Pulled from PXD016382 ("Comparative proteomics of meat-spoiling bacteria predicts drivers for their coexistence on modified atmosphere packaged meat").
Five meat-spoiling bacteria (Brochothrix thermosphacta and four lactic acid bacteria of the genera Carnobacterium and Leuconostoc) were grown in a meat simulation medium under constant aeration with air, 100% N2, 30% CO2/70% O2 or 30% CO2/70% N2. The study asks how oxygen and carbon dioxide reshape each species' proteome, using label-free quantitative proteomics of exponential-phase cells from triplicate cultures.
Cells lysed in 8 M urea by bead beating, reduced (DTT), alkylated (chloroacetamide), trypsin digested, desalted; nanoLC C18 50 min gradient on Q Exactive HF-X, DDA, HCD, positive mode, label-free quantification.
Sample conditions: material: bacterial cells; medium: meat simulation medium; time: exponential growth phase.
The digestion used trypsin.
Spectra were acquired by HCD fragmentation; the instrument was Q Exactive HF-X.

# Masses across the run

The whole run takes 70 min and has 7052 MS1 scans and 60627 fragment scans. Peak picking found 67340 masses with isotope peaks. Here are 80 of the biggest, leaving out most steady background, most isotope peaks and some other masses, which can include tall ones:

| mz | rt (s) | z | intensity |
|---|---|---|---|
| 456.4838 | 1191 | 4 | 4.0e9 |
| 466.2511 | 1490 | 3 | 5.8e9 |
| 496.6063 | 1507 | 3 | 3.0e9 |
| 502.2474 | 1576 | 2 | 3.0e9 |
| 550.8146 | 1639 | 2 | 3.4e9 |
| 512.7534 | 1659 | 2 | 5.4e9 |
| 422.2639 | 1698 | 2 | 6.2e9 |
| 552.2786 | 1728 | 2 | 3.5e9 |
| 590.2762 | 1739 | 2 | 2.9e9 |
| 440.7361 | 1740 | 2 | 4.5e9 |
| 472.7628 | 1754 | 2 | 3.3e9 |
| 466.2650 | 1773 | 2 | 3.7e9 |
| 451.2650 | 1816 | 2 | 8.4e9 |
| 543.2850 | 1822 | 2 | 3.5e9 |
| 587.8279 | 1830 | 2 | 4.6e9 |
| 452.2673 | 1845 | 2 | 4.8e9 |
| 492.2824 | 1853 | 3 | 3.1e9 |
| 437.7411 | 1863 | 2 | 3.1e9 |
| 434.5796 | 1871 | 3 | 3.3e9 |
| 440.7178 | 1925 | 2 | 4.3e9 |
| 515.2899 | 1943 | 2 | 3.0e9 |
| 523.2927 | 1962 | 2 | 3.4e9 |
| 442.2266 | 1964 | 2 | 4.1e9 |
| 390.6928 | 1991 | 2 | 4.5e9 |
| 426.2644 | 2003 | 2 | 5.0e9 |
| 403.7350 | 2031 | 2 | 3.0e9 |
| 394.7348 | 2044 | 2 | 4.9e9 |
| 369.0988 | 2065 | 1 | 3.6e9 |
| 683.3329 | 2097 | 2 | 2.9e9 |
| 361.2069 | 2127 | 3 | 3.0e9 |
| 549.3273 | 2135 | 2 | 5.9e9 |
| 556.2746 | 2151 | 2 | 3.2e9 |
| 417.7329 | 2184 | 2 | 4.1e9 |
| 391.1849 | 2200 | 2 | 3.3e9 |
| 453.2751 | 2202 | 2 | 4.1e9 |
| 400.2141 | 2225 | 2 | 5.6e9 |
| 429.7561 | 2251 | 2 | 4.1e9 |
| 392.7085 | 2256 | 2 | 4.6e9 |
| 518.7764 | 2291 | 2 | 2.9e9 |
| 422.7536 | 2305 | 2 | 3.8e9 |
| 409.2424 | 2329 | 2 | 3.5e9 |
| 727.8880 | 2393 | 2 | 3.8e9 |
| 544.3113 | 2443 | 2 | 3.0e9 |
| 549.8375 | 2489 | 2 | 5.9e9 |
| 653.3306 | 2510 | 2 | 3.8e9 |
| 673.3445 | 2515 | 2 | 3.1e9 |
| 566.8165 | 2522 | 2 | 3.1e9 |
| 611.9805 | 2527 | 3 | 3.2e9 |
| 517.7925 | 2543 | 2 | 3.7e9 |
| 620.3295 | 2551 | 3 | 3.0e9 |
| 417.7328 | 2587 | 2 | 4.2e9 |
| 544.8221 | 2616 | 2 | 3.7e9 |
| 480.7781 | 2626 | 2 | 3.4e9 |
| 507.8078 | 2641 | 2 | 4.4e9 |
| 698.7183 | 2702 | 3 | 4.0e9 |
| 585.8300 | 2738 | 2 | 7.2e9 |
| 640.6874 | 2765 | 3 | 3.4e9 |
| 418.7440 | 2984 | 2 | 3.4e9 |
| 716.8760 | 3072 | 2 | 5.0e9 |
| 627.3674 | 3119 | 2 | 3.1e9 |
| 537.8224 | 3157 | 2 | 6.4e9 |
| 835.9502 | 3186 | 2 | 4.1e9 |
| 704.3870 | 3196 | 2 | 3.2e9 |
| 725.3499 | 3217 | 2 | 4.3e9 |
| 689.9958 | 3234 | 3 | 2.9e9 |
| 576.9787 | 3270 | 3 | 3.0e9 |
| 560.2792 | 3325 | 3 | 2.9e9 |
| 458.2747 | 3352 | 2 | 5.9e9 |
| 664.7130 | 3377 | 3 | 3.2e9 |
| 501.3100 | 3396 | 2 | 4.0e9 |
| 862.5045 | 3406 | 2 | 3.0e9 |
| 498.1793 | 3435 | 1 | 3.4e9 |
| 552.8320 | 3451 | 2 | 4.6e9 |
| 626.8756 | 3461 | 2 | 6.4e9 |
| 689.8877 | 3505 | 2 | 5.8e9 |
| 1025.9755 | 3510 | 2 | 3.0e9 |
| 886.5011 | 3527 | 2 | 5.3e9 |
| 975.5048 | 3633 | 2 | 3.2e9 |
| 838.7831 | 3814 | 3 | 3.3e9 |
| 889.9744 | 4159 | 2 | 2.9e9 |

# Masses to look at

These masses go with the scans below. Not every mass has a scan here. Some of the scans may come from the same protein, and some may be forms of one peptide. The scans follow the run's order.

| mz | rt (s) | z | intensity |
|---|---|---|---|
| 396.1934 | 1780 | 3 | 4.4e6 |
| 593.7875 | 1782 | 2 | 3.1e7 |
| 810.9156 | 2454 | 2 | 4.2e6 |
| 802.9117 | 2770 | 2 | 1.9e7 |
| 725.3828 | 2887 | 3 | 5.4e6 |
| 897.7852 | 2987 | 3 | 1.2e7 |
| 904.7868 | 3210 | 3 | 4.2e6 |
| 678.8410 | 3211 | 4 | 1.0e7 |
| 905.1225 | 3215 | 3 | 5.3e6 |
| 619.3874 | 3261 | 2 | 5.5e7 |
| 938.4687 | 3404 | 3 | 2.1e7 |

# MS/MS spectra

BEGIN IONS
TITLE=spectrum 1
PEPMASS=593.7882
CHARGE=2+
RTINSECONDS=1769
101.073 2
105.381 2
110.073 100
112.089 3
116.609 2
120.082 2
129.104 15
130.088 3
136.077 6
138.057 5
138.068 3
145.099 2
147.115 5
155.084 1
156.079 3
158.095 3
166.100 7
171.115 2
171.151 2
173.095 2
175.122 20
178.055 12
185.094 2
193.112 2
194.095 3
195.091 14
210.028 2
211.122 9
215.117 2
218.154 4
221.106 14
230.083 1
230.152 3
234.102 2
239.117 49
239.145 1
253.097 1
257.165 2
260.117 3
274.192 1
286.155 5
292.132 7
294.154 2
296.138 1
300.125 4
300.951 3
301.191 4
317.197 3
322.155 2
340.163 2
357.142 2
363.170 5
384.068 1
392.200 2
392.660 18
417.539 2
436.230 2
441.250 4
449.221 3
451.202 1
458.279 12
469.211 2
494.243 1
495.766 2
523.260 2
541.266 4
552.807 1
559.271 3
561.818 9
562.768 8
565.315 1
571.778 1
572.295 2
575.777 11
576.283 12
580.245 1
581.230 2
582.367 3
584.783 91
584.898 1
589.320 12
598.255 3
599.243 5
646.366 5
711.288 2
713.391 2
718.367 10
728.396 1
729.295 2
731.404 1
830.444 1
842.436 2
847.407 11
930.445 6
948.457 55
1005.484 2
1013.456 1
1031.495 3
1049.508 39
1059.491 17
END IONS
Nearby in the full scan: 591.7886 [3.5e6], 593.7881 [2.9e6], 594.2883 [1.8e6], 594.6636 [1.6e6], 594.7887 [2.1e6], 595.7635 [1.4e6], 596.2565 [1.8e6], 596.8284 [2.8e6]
Rank 1: HTTEEMPSVR - 0.99
From: non-specific serine/threonine protein kinase (C122C_1909, A0ABM9UYV3)
Peak identities: immonium H = 110.07, immonium R-NH3 = 112.09, y1-NH3 = 158.10, y1 = 175.12, int. PS = 185.09, a2 = 211.12, b2-H2O = 221.11, b2 = 239.12, y2-NH3 = 257.17, y2 = 274.19, y5-H2O²⁺ = 286.16, b3-H2O = 322.16, b3 = 340.16, y4-NH3 = 441.25, b4-H2O = 451.20, y4 = 458.28, b4 = 469.21, y5-NH3 = 572.30, b5-H2O = 580.25, precursor-H2O²⁺ = 584.78, y5 = 589.32, b5 = 598.26, b6-H2O = 711.29, y6 = 718.37, b6 = 729.30, y7 = 847.41, y8-H2O = 930.45, y8 = 948.46, y9-H2O = 1031.50, y9 = 1049.51

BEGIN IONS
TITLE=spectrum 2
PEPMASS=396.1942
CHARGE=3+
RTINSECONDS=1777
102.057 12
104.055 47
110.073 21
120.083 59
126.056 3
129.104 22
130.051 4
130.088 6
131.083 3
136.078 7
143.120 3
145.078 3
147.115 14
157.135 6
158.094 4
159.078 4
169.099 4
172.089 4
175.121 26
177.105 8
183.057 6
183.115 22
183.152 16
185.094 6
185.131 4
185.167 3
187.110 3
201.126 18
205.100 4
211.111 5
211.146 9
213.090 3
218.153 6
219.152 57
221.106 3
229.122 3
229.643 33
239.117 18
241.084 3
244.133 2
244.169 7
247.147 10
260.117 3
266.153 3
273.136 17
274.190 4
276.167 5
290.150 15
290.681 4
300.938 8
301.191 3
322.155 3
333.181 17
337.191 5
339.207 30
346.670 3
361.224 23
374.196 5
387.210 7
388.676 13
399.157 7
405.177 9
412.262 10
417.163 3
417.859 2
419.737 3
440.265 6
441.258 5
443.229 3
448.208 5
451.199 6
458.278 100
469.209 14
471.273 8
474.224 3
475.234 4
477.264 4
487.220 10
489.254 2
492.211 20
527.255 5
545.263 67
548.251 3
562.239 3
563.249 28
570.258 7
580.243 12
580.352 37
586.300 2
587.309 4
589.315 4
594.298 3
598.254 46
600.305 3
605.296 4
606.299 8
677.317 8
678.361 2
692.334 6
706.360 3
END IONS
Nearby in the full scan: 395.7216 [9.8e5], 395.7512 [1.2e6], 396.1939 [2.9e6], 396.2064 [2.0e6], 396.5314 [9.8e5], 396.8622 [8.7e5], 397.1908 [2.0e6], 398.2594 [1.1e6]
Same neutral mass as scan 1, in a different charge state and at about the same time. Recurring here: scan 1's b2, b4, b5, y1, y2, y4 and y5.
Rank 1: HTTEEMPSVR - 0.99
From: non-specific serine/threonine protein kinase (C122C_1909, A0ABM9UYV3)
Peak identities: immonium E = 102.06, immonium M = 104.06, immonium H = 110.07, y1-NH3 = 158.09, y1 = 175.12, b2-H2O = 221.11, y4²⁺ = 229.64, b2 = 239.12, y2 = 274.19, b3-H2O = 322.16, y3 = 361.22, y4-H2O = 440.27, b4-H2O = 451.20, y4 = 458.28, b4 = 469.21, a5 = 570.26, b5-H2O = 580.24, y5 = 589.32, b5 = 598.25

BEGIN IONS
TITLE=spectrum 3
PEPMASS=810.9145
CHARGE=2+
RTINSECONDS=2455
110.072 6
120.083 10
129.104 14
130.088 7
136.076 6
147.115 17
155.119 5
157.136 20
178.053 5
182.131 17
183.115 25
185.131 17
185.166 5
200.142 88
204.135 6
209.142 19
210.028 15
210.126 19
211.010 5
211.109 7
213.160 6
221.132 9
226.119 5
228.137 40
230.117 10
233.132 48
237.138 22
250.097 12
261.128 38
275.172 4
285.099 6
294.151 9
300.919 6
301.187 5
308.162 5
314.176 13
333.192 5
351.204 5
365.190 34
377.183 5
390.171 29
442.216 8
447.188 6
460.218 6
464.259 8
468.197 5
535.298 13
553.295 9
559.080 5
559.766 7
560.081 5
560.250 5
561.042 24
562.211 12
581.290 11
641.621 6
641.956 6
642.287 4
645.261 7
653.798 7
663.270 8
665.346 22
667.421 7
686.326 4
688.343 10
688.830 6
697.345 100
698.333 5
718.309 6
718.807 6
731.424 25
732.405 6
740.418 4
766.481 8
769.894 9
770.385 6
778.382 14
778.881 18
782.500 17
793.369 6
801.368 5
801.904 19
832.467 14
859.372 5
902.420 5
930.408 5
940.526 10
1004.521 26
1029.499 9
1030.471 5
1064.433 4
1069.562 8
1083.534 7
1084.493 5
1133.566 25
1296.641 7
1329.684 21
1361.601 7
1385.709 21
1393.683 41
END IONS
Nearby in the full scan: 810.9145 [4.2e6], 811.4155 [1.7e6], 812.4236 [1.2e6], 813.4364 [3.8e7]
Rank 1: QVPYEGDTPVAVAM(ox)K - 0.99
From: non-specific serine/threonine protein kinase (C122C_1909, A0ABM9UYV3)
Peak identities: y1-H2O = 129.10, y1-NH3 = 130.09, immonium Y = 136.08, y1 = 147.12, a2 = 200.14, b2-H2O = 210.13, b2-NH3 = 211.11, b2 = 228.14, y2 = 294.15, b3-NH3 = 308.16, y3 = 365.19, int. PYE = 390.17, y4 = 464.26, y5 = 535.30, int. PYEGDT = 663.27, y13-CH4SO²⁺ = 665.35, y7-CH4SO = 667.42, y13-H2O²⁺ = 688.34, y13-NH3²⁺ = 688.83, y13²⁺ = 697.35, y7 = 731.42, precursor-H2O²⁺ = 801.90, y8 = 832.47, y10-CH4SO = 940.53, y10 = 1004.52, y11-CH4SO = 1069.56, y11 = 1133.57, y12 = 1296.64, y13-CH4SO = 1329.68, y13 = 1393.68

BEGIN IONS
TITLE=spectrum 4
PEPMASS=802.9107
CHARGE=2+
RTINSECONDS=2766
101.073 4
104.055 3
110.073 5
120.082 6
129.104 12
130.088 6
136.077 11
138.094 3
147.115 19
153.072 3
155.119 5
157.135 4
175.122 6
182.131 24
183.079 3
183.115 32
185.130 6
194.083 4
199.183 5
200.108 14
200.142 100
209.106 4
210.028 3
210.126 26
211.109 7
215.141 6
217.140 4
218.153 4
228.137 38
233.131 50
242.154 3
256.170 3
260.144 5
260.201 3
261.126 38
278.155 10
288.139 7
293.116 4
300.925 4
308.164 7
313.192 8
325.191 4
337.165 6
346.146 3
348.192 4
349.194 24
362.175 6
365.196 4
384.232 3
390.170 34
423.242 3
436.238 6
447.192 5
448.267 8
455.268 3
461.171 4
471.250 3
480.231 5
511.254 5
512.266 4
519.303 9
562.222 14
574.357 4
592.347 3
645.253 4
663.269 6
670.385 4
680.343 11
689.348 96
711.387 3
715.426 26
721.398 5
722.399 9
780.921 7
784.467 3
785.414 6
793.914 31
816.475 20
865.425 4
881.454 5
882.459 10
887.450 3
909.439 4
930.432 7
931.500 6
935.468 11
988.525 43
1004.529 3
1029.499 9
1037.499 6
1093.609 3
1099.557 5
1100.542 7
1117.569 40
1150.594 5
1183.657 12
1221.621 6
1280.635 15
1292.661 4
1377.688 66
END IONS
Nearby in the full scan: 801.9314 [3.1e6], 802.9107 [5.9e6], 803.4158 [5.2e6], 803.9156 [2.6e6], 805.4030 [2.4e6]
Compared with scan 3, this peptide measures about 16.01 Da lighter. The peaks in common include that scan's b2 and y1. Moved by the same mass: that scan's y5 to 519.30, y7 to 715.43, y8 to 816.48, y10 to 988.53, y11 to 1117.57.
Rank 1: QVPYEGDTPVAVAMK - 0.99
From: non-specific serine/threonine protein kinase (C122C_1909, A0ABM9UYV3)
Peak identities: a1 = 101.07, immonium M = 104.06, y1-H2O = 129.10, y1-NH3 = 130.09, immonium Y = 136.08, y1 = 147.12, a2 = 200.14, b2-H2O = 210.13, b2-NH3 = 211.11, b2 = 228.14, int. PY-CO = 233.13, int. AVA = 242.15, y2-H2O = 260.14, int. PY = 261.13, y2 = 278.16, int. YE = 293.12, b3-NH3 = 308.16, b3 = 325.19, y3 = 349.19, int. PYE = 390.17, int. PYEG = 447.19, y4 = 448.27, y5 = 519.30, int. PYEGD = 562.22, int. PYEGDT = 663.27, y13-H2O²⁺ = 680.34, y13²⁺ = 689.35, y7 = 715.43, precursor-H2O²⁺ = 793.91, y8 = 816.48, y9 = 931.50, y10 = 988.53, y11-H2O = 1099.56, y11-NH3 = 1100.54, y11 = 1117.57, y12 = 1280.64, y13 = 1377.69

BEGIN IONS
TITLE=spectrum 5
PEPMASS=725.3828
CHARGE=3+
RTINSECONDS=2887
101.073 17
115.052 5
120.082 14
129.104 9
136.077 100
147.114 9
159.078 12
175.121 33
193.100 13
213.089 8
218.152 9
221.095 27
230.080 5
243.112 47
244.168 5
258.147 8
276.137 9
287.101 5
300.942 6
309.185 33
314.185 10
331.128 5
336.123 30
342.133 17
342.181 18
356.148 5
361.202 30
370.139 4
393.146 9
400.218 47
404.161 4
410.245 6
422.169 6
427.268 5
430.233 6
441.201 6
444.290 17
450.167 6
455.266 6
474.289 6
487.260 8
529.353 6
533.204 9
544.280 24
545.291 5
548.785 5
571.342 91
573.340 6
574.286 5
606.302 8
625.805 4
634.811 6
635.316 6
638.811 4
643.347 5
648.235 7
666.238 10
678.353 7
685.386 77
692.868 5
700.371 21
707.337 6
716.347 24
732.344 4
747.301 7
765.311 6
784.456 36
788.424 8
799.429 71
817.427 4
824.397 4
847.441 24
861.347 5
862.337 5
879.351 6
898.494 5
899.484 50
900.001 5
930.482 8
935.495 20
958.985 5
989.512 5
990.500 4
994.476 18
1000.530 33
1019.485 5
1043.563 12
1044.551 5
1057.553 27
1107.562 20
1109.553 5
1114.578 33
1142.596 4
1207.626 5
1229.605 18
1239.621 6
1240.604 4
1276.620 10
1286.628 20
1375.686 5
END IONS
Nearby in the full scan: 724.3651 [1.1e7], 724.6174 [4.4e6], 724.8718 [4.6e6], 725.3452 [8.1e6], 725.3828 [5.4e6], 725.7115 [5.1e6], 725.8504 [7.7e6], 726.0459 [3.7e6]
Rank 1: TGVSSDKIFPDEVPEEPSIK - 0.90
From: non-specific serine/threonine protein kinase (C122C_1909, A0ABM9UYV3)
Peak identities: immonium F = 120.08, y1-H2O = 129.10, y1 = 147.11, b2 = 159.08, b3 = 258.15, y7²⁺ = 400.22, y4 = 444.29, b11²⁺ = 574.29, b12²⁺ = 638.81, b8 = 788.42, y7 = 799.43, y8 = 898.49, b9 = 935.50, y17²⁺ = 958.99, y11 = 1239.62, b12 = 1276.62, b13 = 1375.69
Probable second peptide in the scan: GGQVLM(ox)FGVGGPDAK (2+, m/z 724.87): b2 = 115.05, y2 = 218.15, b3 = 243.11, b4 = 342.18, y4 = 430.23, b5 = 455.27, y5 = 487.26, y6 = 544.28, y7 = 643.35, y8 = 700.37, y9 = 847.44, y10 = 994.48, y11 = 1107.56

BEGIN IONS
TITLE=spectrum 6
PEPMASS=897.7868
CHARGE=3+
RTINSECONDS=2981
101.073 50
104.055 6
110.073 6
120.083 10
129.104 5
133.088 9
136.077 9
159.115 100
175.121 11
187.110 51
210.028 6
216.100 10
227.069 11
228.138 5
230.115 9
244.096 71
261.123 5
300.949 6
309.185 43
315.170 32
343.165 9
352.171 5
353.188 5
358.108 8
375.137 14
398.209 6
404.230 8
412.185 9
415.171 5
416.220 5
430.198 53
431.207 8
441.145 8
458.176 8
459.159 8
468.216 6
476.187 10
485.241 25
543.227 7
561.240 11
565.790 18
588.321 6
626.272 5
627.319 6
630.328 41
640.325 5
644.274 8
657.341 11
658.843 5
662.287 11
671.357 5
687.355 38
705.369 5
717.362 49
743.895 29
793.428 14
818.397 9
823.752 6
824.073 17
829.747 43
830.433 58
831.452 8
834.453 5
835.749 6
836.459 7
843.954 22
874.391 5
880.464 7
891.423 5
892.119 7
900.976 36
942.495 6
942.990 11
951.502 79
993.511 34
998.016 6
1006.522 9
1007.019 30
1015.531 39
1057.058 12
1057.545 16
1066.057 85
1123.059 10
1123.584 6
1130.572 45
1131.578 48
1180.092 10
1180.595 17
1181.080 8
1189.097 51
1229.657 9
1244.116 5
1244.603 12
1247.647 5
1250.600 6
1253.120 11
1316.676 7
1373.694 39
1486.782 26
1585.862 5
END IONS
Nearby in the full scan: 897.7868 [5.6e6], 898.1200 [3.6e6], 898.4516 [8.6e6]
Rank 1: SVQDMTQTNTVIGSVHYLSPEQTR - 0.99
From: non-specific serine/threonine protein kinase (C122C_1909, A0ABM9UYV3)
Peak identities: immonium Q = 101.07, immonium M = 104.06, immonium H = 110.07, immonium Y = 136.08, a2 = 159.12, y1 = 175.12, b2 = 187.11, int. TN = 216.10, int. VQ = 228.14, int. TQ = 230.12, int. QD = 244.10, b3 = 315.17, int. VQD = 343.17, int. QDM = 375.14, y3 = 404.23, b4-H2O = 412.19, int. TNTV = 416.22, b4 = 430.20, int. QDMT = 476.19, b5-H2O = 543.23, b5 = 561.24, y9²⁺ = 565.79, y5 = 630.33, b6-H2O = 644.27, y11²⁺ = 658.84, b6 = 662.29, y12²⁺ = 687.36, y6 = 717.36, y13²⁺ = 743.90, y14²⁺ = 793.43, y22³⁺ = 835.75, y15²⁺ = 843.95, y16²⁺ = 900.98, y17-H2O²⁺ = 942.50, y17-NH3²⁺ = 942.99, y17²⁺ = 951.50, y8 = 993.51, y18-H2O²⁺ = 1006.52, y18-NH3²⁺ = 1007.02, y18²⁺ = 1015.53, y19-H2O²⁺ = 1057.06, y19-NH3²⁺ = 1057.55, y19²⁺ = 1066.06, y20-NH3²⁺ = 1123.06, y9 = 1130.57, y20²⁺ = 1131.58, y21-H2O²⁺ = 1180.09, y21-H2O²⁺ 13C = 1180.60, y21²⁺ = 1189.10, y22-H2O²⁺ = 1244.12, y22-NH3²⁺ = 1244.60, b23-NH3²⁺ = 1250.60, y22²⁺ = 1253.12, y11 = 1316.68, y12 = 1373.69, y13 = 1486.78, y14 = 1585.86

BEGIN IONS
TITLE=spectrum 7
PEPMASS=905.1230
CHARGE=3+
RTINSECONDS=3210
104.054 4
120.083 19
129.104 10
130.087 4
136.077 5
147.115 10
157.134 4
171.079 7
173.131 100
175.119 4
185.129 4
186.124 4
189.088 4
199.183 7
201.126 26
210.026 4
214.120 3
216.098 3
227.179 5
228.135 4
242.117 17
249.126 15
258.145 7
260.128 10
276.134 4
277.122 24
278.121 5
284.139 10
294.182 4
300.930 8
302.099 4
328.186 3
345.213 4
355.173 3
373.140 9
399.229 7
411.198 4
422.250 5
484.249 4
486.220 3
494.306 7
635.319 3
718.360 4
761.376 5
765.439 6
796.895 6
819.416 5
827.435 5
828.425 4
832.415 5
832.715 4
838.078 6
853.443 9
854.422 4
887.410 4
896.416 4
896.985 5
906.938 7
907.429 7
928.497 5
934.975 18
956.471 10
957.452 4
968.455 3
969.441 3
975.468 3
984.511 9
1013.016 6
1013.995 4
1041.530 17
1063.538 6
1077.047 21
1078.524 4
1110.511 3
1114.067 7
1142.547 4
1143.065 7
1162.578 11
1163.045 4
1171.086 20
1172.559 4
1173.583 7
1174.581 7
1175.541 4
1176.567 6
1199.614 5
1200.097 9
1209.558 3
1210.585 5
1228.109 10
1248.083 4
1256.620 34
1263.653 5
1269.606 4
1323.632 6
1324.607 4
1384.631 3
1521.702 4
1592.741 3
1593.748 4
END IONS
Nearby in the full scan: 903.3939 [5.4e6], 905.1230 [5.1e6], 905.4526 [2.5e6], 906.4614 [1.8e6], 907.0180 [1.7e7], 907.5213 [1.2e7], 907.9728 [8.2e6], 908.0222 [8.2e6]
Rank 1: SLGGGGMANVYLAHDEFLDRDVTFK with an M+1 precursor - 0.99
From: non-specific serine/threonine protein kinase (C122C_1909, A0ABM9UYV3)
Peak identities: immonium M = 104.05, immonium F = 120.08, y1-H2O = 129.10, y1-NH3 = 130.09, immonium Y = 136.08, y1 = 147.12, int. LA-CO = 157.13, a2 = 173.13, int. LA = 185.13, int. NV-CO = 186.12, b2 = 201.13, int. NV = 214.12, int. LGG = 228.14, int. TF = 249.13, b3 = 258.15, int. EF = 277.12, y2 = 294.18, b6-H2O = 411.20, y4 = 494.31, y12²⁺ = 761.38, y6 = 765.44, y13²⁺ = 796.90, y23³⁺ = 838.08, y14²⁺ = 853.44, y15²⁺ = 934.98, y16²⁺ = 984.51, y17²⁺ = 1041.53, y18²⁺ = 1077.05, y19²⁺ = 1142.55, y20-NH3²⁺ = 1162.58, y20²⁺ = 1171.09, b13-H2O = 1173.58, b13-NH3 = 1174.58, y21²⁺ = 1199.61, y22²⁺ = 1228.11, y23-NH3²⁺ = 1248.08, y23²⁺ = 1256.62

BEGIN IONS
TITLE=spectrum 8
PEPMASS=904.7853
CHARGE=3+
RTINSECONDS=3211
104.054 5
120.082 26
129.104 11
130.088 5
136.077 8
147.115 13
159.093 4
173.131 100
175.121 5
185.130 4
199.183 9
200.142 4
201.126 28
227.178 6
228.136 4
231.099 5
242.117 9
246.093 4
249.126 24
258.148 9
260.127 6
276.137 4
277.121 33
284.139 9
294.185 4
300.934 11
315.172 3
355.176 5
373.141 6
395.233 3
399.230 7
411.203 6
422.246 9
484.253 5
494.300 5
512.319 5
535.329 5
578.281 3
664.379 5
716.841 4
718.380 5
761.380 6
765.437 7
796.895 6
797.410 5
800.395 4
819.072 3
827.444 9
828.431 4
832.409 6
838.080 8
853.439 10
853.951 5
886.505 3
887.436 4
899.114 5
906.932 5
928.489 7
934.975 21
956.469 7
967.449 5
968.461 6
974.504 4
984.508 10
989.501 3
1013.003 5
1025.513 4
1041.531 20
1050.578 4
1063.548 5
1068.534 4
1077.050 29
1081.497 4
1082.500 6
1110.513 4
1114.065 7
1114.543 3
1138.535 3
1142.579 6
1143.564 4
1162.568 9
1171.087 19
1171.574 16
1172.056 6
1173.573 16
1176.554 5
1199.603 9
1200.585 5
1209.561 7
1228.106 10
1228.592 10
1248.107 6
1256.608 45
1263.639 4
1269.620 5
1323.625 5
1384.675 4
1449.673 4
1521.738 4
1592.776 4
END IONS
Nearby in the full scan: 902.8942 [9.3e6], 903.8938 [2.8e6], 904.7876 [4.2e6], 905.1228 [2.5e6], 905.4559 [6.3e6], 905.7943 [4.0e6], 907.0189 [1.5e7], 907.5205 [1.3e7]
Rank 1: SLGGGGMANVYLAHDEFLDRDVTFK - 0.99
From: non-specific serine/threonine protein kinase (C122C_1909, A0ABM9UYV3)
Peak identities: immonium M = 104.05, immonium F = 120.08, y1-H2O = 129.10, y1-NH3 = 130.09, immonium Y = 136.08, y1 = 147.12, a2 = 173.13, int. LA = 185.13, b2 = 201.13, int. LGG = 228.14, int. GGM = 246.09, int. TF = 249.13, b3 = 258.15, int. EF = 277.12, y2 = 294.19, b4 = 315.17, y3 = 395.23, b6-H2O = 411.20, y4 = 494.30, y12²⁺ = 761.38, y6 = 765.44, y13²⁺ = 796.90, y22³⁺ = 819.07, y23³⁺ = 838.08, y14²⁺ = 853.44, precursor-NH3³⁺ = 899.11, y15²⁺ = 934.98, y16²⁺ = 984.51, y17²⁺ = 1041.53, y18-NH3²⁺ = 1068.53, y18²⁺ = 1077.05, y19²⁺ = 1142.58, y20-NH3²⁺ = 1162.57, y20²⁺ = 1171.09, b13-H2O = 1173.57, y21²⁺ = 1199.60, y22²⁺ = 1228.11, y23-NH3²⁺ = 1248.11, y23²⁺ = 1256.61, y11 = 1384.68, y12 = 1521.74, y13 = 1592.78

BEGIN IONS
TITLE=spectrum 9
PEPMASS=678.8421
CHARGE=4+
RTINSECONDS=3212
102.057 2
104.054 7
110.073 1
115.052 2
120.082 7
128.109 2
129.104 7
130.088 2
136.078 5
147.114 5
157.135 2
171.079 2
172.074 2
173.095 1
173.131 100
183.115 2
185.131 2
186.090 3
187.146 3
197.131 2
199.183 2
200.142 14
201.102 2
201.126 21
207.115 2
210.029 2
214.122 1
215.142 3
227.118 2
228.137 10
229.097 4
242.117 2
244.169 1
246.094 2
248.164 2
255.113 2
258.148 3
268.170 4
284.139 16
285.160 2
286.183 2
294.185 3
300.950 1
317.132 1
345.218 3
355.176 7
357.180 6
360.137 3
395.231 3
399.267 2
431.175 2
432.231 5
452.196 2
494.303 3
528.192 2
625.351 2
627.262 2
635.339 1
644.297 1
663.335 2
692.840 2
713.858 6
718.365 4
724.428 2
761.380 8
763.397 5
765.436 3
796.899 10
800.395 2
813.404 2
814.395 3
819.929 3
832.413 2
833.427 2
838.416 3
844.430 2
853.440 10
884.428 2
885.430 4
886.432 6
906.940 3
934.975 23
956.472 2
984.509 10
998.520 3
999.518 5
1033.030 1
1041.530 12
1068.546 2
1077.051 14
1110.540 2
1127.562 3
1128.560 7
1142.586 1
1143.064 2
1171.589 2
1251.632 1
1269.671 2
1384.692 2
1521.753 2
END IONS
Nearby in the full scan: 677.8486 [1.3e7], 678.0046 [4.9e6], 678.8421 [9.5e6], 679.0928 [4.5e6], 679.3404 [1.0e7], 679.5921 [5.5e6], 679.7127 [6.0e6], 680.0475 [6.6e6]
Same neutral mass as scan 8, in a different charge state and at about the same time. The peaks in common include scan 8's y12, y12²⁺, y13²⁺, y14²⁺, y15²⁺, y16²⁺, y17²⁺ and y18²⁺.
Rank 1: SLGGGGMANVYLAHDEFLDRDVTFK - 0.99
From: non-specific serine/threonine protein kinase (C122C_1909, A0ABM9UYV3)
Peak identities: immonium E = 102.06, immonium M = 104.05, immonium H = 110.07, int. GG = 115.05, immonium F = 120.08, y1-H2O = 129.10, y1-NH3 = 130.09, immonium Y = 136.08, y1 = 147.11, int. LA-CO = 157.14, int. GGG = 172.07, a2 = 173.13, b2-H2O = 183.12, int. LA = 185.13, int. AN = 186.09, b2 = 201.13, int. NV = 214.12, int. LGG = 228.14, int. GGGG = 229.10, int. GGM = 246.09, b3 = 258.15, int. ANV = 285.16, y2 = 294.19, int. MAN = 317.13, y3 = 395.23, y4 = 494.30, y10²⁺ = 635.34, y18³⁺ = 718.37, y12²⁺ = 761.38, y6 = 765.44, y13²⁺ = 796.90, y14-H2O²⁺ = 844.43, y14²⁺ = 853.44, y15²⁺ = 934.98, y16²⁺ = 984.51, y17²⁺ = 1041.53, y18-NH3²⁺ = 1068.55, y18²⁺ = 1077.05, y10 = 1269.67, y11 = 1384.69, y12 = 1521.75

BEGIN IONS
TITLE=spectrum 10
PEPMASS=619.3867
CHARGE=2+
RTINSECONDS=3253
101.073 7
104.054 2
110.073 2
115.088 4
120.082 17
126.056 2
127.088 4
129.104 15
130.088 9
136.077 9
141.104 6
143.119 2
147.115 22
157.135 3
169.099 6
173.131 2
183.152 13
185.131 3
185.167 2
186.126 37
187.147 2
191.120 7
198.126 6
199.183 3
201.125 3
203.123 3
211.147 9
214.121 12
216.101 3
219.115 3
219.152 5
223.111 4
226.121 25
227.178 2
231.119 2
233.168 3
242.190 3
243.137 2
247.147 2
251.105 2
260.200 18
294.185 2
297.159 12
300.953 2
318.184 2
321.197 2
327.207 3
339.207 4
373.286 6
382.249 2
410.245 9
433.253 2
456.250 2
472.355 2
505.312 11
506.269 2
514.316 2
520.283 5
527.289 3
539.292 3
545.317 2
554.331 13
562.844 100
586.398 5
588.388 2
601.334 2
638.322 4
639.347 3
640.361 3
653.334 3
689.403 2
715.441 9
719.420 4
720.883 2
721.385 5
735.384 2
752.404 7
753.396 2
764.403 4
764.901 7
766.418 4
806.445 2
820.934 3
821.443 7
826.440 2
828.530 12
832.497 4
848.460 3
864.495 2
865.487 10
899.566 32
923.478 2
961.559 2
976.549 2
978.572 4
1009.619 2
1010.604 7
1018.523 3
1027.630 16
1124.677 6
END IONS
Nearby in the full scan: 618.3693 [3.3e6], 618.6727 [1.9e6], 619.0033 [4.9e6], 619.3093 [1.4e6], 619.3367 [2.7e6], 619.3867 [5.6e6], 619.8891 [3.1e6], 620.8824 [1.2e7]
Rank 1: IPQALENVILK - 0.99
From: non-specific serine/threonine protein kinase (C122C_1909, A0ABM9UYV3)
Peak identities: immonium Q = 101.07, y1-H2O = 129.10, y1-NH3 = 130.09, y1 = 147.12, int. AL-CO = 157.14, a2 = 183.15, int. AL = 185.13, int. NV-CO = 186.13, int. PQ-CO = 198.13, int. IL-CO = 199.18, b2 = 211.15, int. NV = 214.12, int. PQ = 226.12, int. IL = 227.18, y2-H2O = 242.19, int. LE = 243.14, y2 = 260.20, int. PQA = 297.16, b3-H2O = 321.20, int. NVI = 327.21, b3 = 339.21, y3 = 373.29, a4 = 382.25, b4 = 410.25, int. LENV = 456.25, y4 = 472.36, y9²⁺ = 514.32, int. PQALE = 539.29, y10-NH3²⁺ = 554.33, y10²⁺ = 562.84, y5 = 586.40, int. PQALEN = 653.33, y6 = 715.44, b7 = 766.42, y7 = 828.53, b8-NH3 = 848.46, b8 = 865.49, y8 = 899.57, b9 = 978.57, y9-H2O = 1009.62, y9-NH3 = 1010.60, y9 = 1027.63, y10 = 1124.68

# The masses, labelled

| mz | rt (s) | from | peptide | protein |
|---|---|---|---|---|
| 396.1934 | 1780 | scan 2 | HTTEEMPSVR | non-specific serine/threonine protein kinase (A0ABM9UYV3) |
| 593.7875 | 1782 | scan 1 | HTTEEMPSVR | non-specific serine/threonine protein kinase (A0ABM9UYV3) |
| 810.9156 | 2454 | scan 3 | QVPYEGDTPVAVAM(ox)K | non-specific serine/threonine protein kinase (A0ABM9UYV3) |
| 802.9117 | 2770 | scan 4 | QVPYEGDTPVAVAMK | non-specific serine/threonine protein kinase (A0ABM9UYV3) |
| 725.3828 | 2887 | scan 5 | TGVSSDKIFPDEVPEEPSIK | non-specific serine/threonine protein kinase (A0ABM9UYV3) |
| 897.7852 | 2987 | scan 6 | SVQDMTQTNTVIGSVHYLSPEQTR | non-specific serine/threonine protein kinase (A0ABM9UYV3) |
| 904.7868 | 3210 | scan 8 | SLGGGGMANVYLAHDEFLDRDVTFK | non-specific serine/threonine protein kinase (A0ABM9UYV3) |
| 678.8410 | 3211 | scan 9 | SLGGGGMANVYLAHDEFLDRDVTFK | non-specific serine/threonine protein kinase (A0ABM9UYV3) |
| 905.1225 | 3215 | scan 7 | SLGGGGMANVYLAHDEFLDRDVTFK with an M+1 precursor | non-specific serine/threonine protein kinase (A0ABM9UYV3) |
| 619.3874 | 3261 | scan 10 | IPQALENVILK | non-specific serine/threonine protein kinase (A0ABM9UYV3) |
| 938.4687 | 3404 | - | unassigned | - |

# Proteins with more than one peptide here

- Scans 1, 2, 3, 4, 5, 6, 7, 8, 9 and 10: 6 peptides of non-specific serine/threonine protein kinase (C122C_1909, A0ABM9UYV3). These scans cover residues 16-40, 160-183, 207-231, 237-247 and 305-324 of its 636 residues.